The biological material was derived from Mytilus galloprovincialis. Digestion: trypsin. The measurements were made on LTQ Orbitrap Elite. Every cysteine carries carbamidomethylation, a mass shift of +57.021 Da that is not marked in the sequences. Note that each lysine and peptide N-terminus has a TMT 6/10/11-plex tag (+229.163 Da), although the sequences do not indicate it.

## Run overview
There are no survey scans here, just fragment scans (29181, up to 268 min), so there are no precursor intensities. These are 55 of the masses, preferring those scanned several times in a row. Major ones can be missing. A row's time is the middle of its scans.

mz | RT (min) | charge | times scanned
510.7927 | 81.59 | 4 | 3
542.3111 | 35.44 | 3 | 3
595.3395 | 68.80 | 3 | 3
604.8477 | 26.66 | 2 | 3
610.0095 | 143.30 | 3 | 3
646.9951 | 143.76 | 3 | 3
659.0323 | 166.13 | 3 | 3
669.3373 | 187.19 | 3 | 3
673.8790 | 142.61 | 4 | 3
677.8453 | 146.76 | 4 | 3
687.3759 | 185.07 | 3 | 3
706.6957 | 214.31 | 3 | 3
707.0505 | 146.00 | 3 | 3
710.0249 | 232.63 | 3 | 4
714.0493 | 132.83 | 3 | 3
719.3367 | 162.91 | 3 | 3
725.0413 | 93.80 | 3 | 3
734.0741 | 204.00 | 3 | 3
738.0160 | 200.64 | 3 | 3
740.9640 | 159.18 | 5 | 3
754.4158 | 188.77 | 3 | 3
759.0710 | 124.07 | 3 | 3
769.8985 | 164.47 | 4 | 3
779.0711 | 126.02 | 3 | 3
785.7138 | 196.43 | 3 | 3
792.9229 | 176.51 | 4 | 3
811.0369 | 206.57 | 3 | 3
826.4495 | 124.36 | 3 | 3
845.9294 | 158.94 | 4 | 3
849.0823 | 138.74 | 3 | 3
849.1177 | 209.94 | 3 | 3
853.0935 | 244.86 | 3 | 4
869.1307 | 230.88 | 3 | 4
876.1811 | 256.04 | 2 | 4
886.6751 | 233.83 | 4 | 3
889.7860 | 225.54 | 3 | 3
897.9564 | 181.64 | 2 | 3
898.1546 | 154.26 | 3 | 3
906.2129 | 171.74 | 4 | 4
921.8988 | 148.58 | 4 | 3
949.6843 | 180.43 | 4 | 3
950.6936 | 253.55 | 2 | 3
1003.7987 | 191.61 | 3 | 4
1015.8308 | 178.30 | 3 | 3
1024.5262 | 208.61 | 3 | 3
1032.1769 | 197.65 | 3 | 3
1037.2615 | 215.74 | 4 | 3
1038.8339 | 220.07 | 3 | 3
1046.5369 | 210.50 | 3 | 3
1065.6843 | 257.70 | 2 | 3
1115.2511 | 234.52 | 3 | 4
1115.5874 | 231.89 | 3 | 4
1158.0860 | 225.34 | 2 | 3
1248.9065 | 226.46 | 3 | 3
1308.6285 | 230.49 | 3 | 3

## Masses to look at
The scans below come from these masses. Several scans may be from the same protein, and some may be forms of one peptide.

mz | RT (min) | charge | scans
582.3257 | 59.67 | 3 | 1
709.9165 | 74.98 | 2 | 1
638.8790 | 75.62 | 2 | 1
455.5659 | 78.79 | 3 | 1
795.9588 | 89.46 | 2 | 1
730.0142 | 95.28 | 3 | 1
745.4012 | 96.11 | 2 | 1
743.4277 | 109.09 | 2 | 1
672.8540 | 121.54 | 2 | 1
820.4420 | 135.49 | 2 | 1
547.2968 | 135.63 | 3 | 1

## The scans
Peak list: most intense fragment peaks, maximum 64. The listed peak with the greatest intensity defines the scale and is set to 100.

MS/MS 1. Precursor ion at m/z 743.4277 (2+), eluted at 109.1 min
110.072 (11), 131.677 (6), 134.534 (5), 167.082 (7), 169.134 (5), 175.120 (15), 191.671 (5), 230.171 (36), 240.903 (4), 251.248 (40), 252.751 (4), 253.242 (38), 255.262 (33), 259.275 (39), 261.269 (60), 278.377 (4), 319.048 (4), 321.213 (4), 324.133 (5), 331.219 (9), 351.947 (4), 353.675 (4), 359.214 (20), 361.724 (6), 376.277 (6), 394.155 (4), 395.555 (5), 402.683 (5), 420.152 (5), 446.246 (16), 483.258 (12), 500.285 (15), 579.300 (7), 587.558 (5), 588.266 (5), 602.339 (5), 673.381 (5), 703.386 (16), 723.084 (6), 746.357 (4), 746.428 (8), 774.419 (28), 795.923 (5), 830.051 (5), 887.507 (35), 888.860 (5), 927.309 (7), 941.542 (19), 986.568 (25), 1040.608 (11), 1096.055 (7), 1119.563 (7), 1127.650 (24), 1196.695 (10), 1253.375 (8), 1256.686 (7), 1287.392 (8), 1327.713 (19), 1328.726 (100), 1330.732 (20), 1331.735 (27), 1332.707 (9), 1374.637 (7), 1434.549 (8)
Best match: ESVGTALVPVER
Confidence in the match: 0.99
Protein: Solute carrier family 8 (Sodium/calcium exchanger) (MGAL_10B078972, A0A8B6D566)
Peak assignments: y1 (175.120); y4 (500.285); y9 (941.542); y10 (1040.608); y11 (1127.650); b1 (359.214); b2 (446.246); b4 (602.339); b5 (703.386); b6 (774.419); b7 (887.507); b8 (986.568); y4-NH3 (483.258); a1 (331.219); a6 (746.428); cleaved tag (230.171)

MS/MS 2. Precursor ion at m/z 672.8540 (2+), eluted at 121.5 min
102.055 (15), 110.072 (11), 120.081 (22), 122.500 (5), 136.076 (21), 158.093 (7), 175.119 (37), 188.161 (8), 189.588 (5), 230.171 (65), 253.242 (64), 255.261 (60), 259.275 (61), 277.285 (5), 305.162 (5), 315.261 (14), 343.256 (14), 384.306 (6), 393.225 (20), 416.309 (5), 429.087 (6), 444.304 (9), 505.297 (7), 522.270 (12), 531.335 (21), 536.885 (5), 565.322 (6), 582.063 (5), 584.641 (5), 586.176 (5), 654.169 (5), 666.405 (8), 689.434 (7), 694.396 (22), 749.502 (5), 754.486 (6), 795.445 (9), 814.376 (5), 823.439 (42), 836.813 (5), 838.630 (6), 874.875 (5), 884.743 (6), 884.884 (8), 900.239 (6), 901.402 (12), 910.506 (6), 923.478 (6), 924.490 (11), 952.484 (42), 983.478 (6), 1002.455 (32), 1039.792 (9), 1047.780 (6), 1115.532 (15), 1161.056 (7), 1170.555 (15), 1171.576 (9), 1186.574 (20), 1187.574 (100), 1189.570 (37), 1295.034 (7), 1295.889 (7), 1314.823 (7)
Best match: ITSYEEAFR
Confidence in the match: 0.99
Protein: ODAD1 central coiled coil region domain-containing protein (MGAL_10B011298, A0A8B6CX54)
Peak assignments: y1 (175.119); y3 (393.225); y4 (522.270); y6 (814.376); y7 (901.402); y8 (1002.455); b1 (343.256); b2 (444.304); b3 (531.335); b4 (694.396); b5 (823.439); b6 (952.484); y1-NH3 (158.093); y2-NH3 (305.162); a1 (315.261); a2 (416.309); a4 (666.405); a5 (795.445); a6 (924.490); imm(E) (102.055); imm(F) (120.081); imm(Y) (136.076); cleaved tag (230.171)

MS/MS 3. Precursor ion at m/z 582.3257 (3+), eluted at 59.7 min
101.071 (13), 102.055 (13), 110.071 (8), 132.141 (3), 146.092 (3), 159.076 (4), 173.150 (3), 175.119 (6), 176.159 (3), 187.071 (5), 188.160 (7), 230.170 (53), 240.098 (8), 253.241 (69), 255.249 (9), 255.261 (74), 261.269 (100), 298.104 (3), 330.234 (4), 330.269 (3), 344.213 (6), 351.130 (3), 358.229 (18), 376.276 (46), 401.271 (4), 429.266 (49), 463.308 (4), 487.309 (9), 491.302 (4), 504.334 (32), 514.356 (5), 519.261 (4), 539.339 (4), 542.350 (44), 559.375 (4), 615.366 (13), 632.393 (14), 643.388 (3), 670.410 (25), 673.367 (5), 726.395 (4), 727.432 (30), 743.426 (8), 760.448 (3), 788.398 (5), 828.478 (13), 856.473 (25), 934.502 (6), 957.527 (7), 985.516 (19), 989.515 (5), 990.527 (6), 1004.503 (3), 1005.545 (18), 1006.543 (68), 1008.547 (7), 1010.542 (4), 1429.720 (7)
Best match: QALQGEEQQQK
Confidence in the match: 0.99
Protein: ODAD1 central coiled coil region domain-containing protein (MGAL_10B011298, A0A8B6CX54)
Peak assignments: y1 (376.276); y2 (504.334); y3 (632.393); y4 (760.448); b1 (358.229); b2 (429.266); b3 (542.350); b4 (670.410); b5 (727.432); b6 (856.473); b7 (985.516); y2-NH3 (487.309); y3-NH3 (615.366); y4-NH3 (743.426); a1 (330.234); a2 (401.271); a3 (514.356); a6 (828.478); a7 (957.527); imm(Q) (101.071); imm(E) (102.055); cleaved tag (230.170)

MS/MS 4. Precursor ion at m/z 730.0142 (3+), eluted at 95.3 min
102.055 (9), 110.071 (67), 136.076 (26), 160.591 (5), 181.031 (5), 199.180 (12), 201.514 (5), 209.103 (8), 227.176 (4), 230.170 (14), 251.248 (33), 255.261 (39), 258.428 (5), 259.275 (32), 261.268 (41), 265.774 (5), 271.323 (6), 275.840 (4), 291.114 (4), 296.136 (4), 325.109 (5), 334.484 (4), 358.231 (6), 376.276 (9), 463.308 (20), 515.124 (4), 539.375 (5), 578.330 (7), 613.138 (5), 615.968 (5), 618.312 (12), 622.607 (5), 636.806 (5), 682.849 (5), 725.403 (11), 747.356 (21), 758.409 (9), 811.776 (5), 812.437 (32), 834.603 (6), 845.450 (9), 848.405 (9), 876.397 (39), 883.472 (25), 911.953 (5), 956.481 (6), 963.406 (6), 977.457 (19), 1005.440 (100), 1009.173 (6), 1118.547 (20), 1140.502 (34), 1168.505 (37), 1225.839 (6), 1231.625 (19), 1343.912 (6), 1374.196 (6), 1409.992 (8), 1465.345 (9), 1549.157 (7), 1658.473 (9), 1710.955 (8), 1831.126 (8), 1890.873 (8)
Best match: QMEEEEYHASFDSK
Confidence in the match: 0.99
Protein: ODAD1 central coiled coil region domain-containing protein (MGAL_10B011298, A0A8B6CX54)
Peak assignments: y1 (376.276); y2 (463.308); y3 (578.330); y4 (725.403); y5 (812.437); y6 (883.472); b1 (358.231); b3 (618.312); b4 (747.356); b5 (876.397); b6 (1005.440); b7 (1168.505); a5 (848.405); a7 (1140.502); HA internal (209.103); HAS internal (296.136); imm(E) (102.055); imm(H) (110.071); imm(Y) (136.076); cleaved tag (230.170)

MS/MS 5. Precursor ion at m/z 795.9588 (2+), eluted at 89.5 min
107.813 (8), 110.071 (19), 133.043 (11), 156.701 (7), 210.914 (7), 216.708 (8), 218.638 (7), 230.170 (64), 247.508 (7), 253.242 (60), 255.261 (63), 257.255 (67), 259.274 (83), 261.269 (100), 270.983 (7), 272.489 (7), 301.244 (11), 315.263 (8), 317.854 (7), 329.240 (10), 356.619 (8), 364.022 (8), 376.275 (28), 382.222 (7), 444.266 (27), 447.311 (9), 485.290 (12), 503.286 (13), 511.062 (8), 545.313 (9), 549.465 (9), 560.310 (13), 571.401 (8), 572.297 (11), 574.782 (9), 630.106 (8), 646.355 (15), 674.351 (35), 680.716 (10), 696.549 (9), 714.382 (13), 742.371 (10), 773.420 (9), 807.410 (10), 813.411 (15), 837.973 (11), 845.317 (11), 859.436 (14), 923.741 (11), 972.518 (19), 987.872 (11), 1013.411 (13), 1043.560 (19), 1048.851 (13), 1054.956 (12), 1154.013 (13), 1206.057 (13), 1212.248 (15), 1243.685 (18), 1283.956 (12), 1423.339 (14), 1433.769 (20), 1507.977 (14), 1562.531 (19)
Best match: VDTEGQIATAK
Confidence in the match: 0.99
Protein: Ribose-phosphate pyrophosphokinase (MGAL_10B001490, A0A8B6F652)
Peak assignments: y1 (376.275); y2 (447.311); b1 (329.240); b2 (444.266); b3 (545.313); b4 (674.351); b6 (859.436); b7 (972.518); b8 (1043.560); a1 (301.244); cleaved tag (230.170)

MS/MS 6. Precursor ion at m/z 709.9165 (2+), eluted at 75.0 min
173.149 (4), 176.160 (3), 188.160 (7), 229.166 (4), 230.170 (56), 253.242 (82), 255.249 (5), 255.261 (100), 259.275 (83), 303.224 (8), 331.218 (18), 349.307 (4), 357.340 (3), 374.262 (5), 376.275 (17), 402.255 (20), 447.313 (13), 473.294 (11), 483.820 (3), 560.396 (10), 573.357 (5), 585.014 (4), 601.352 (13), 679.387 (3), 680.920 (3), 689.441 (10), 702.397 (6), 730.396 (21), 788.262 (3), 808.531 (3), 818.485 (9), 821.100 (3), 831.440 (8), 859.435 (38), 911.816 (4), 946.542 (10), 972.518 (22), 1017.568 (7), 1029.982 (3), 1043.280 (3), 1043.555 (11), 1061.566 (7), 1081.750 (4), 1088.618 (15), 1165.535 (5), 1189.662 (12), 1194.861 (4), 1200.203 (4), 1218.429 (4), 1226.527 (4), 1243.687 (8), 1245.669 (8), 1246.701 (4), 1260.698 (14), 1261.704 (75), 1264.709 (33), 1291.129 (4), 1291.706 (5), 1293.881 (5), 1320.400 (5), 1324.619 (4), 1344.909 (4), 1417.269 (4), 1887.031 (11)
Best match: TAAQEELAK
Confidence in the match: 0.99
Protein: ODAD1 central coiled coil region domain-containing protein (MGAL_10B011298, A0A8B6CX54)
Peak assignments: y1 (376.275); y2 (447.313); y3 (560.396); y4 (689.441); y5 (818.485); y6 (946.542); y7 (1017.568); y8 (1088.618); b1 (331.218); b2 (402.255); b3 (473.294); b4 (601.352); b5 (730.396); b6 (859.435); b7 (972.518); b8 (1043.555); a1 (303.224); a2 (374.262); a4 (573.357); a5 (702.397); a6 (831.440); cleaved tag (230.170)

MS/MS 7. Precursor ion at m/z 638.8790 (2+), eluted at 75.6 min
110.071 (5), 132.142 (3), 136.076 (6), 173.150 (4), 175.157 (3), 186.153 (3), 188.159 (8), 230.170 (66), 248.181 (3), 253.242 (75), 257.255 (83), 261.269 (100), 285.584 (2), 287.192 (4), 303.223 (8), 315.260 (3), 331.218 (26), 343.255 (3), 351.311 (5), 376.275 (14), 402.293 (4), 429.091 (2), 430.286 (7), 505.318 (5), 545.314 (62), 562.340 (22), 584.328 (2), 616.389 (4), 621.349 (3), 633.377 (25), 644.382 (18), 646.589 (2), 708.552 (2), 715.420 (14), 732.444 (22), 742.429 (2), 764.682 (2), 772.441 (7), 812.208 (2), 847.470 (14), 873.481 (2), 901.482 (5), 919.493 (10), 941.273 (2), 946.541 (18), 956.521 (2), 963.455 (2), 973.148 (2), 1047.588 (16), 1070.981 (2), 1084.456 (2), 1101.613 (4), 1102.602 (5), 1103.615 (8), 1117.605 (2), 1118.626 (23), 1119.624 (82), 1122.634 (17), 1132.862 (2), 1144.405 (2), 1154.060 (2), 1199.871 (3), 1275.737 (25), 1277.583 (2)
Best match: TVDVAGEK
Confidence in the match: 0.99
Protein: Ras-related protein Rab-35 (MGAL_10B049408, A0A8B6G941)
Peak assignments: y1 (376.275); y2 (505.318); y3 (562.340); y4 (633.377); y5 (732.444); y6 (847.470); y7 (946.541); b1 (331.218); b2 (430.286); b3 (545.314); b4 (644.382); b5 (715.420); b6 (772.441); b7 (901.482); a1 (303.223); a2 (402.293); a4 (616.389); cleaved tag (230.170)

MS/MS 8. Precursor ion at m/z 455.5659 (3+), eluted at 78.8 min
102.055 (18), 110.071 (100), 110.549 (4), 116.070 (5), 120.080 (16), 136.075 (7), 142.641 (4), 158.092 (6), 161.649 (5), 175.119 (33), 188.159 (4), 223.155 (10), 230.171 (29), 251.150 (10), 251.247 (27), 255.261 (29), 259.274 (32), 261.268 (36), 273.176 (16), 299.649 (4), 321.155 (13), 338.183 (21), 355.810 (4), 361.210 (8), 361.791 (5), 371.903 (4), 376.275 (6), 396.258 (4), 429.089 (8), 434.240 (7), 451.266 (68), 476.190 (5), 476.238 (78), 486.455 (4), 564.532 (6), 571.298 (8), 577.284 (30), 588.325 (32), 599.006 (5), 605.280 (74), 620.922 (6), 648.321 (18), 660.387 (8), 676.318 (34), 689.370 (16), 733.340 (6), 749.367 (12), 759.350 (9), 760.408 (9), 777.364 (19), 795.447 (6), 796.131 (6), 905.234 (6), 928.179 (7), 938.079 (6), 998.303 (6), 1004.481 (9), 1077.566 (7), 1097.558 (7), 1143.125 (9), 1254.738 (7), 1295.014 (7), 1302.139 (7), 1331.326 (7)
Best match: MDEATHLYR
Confidence in the match: 0.99
Protein: ODAD1 central coiled coil region domain-containing protein (MGAL_10B011298, A0A8B6CX54)
Peak assignments: y1 (175.119); y2 (338.183); y3 (451.266); y4 (588.325); y5 (689.370); y6 (760.408); y8 (1004.481); b1 (361.210); b2 (476.238); b3 (605.280); b4 (676.318); b5 (777.364); y1-NH3 (158.092); y2-NH3 (321.155); y3-NH3 (434.240); y4-NH3 (571.298); b5-H2O (759.350); a3 (577.284); a4 (648.321); a5 (749.367); HL-CO internal (223.155); HL internal (251.150); imm(E) (102.055); imm(H) (110.071); imm(Y) (136.075); cleaved tag (230.171)

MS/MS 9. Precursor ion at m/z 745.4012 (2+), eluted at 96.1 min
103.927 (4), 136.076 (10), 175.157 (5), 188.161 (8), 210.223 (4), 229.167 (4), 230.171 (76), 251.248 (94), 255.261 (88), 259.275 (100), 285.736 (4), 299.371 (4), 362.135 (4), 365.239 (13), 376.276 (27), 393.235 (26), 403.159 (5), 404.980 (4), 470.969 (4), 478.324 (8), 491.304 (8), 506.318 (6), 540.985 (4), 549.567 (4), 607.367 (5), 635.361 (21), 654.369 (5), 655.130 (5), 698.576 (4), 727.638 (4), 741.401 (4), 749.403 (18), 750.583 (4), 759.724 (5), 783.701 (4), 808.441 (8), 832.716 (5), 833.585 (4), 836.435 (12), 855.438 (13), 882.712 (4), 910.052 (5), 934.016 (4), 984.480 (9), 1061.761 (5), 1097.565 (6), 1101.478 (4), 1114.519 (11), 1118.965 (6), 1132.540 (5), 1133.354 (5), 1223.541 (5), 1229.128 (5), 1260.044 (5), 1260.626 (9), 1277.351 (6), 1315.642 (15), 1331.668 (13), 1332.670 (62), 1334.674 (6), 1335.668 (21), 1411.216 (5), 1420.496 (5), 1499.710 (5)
Best match: YLENSYDK
Confidence in the match: 0.99
Protein: ODAD1 central coiled coil region domain-containing protein (MGAL_10B011298, A0A8B6CX54)
Peak assignments: y1 (376.276); y2 (491.304); y3 (654.369); y4 (741.401); y5 (855.438); y6 (984.480); y7 (1097.565); b1 (393.235); b2 (506.318); b3 (635.361); b4 (749.403); b5 (836.435); b7 (1114.519); a1 (365.239); a2 (478.324); a3 (607.367); a5 (808.441); imm(Y) (136.076); cleaved tag (230.171)

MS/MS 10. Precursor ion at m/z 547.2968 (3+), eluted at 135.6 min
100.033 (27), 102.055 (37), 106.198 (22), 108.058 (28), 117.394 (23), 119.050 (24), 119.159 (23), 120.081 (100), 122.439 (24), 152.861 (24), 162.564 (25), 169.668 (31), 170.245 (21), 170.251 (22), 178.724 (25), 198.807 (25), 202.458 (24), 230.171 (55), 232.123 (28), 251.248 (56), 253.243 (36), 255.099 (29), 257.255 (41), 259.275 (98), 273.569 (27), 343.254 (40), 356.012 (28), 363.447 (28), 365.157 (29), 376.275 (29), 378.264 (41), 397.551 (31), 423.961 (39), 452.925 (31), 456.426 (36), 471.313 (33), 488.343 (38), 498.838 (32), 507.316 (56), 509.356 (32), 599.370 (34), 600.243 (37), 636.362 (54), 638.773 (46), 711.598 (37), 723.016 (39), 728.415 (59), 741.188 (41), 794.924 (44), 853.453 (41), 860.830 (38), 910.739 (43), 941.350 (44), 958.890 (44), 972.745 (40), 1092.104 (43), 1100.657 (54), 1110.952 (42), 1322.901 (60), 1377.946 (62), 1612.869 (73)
Best match: LQQEFEEMK
Confidence in the match: 0.99
Protein: ODAD1 central coiled coil region domain-containing protein (MGAL_10B011298, A0A8B6CX54)
Peak assignments: y1 (376.275); y2 (507.316); y3 (636.362); b1 (343.254); b2 (471.313); b3 (599.370); b4 (728.415); imm(E) (102.055); imm(F) (120.081); cleaved tag (230.171)

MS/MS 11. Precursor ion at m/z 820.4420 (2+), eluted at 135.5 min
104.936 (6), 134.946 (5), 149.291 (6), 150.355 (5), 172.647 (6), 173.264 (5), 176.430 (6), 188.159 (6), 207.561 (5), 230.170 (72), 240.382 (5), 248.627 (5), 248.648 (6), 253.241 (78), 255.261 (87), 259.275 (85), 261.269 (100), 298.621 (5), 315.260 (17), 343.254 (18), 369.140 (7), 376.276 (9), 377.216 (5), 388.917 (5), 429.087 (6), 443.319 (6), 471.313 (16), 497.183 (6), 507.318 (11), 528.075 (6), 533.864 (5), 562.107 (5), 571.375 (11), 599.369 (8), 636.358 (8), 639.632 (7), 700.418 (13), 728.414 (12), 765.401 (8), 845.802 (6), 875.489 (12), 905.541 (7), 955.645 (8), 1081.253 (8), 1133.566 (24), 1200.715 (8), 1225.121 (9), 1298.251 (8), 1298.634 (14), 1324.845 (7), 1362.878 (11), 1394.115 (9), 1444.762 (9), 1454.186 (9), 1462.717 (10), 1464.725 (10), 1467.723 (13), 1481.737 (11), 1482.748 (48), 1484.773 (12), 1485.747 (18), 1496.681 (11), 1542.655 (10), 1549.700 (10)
Same neutral mass as scan 10, in a different charge state and at about the same time. Shared peaks include scan 10's b1, b2, b3, b4, y1, y2 and y3.
Best match: LQQEFEEMK
Confidence in the match: 0.99
Protein: ODAD1 central coiled coil region domain-containing protein (MGAL_10B011298, A0A8B6CX54)
Peak assignments: y1 (376.276); y2 (507.318); y3 (636.358); y4 (765.401); b1 (343.254); b2 (471.313); b3 (599.369); b4 (728.414); b5 (875.489); b7 (1133.566); a1 (315.260); a2 (443.319); a3 (571.375); a4 (700.418); cleaved tag (230.170)

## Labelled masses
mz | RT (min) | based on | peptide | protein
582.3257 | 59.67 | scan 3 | QALQGEEQQQK | ODAD1 central coiled coil region domain-containing protein (A0A8B6CX54)
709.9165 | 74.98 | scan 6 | TAAQEELAK | ODAD1 central coiled coil region domain-containing protein (A0A8B6CX54)
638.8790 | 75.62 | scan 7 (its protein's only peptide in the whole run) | TVDVAGEK | Ras-related protein Rab-35 (A0A8B6G941) (rests on one peptide)
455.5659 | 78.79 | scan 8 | MDEATHLYR | ODAD1 central coiled coil region domain-containing protein (A0A8B6CX54)
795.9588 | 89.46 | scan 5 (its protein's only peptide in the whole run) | VDTEGQIATAK | Ribose-phosphate pyrophosphokinase (A0A8B6F652) (rests on one peptide)
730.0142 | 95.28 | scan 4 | QMEEEEYHASFDSK | ODAD1 central coiled coil region domain-containing protein (A0A8B6CX54)
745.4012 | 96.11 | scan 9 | YLENSYDK | ODAD1 central coiled coil region domain-containing protein (A0A8B6CX54)
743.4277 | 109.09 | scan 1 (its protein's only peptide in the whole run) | ESVGTALVPVER | Solute carrier family 8 (Sodium/calcium exchanger) (A0A8B6D566) (rests on one peptide)
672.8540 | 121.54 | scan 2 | ITSYEEAFR | ODAD1 central coiled coil region domain-containing protein (A0A8B6CX54)
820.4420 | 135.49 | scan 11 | LQQEFEEMK | ODAD1 central coiled coil region domain-containing protein (A0A8B6CX54)
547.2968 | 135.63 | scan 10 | LQQEFEEMK | ODAD1 central coiled coil region domain-containing protein (A0A8B6CX54)

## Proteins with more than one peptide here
- Scans 2, 3, 4, 6, 8, 9, 10 and 11: 7 peptides of ODAD1 central coiled coil region domain-containing protein (MGAL_10B011298, A0A8B6CX54). These scans cover residues 158-165, 170-178, 227-235, 289-308, 357-365 and 473-486 of its 566 residues.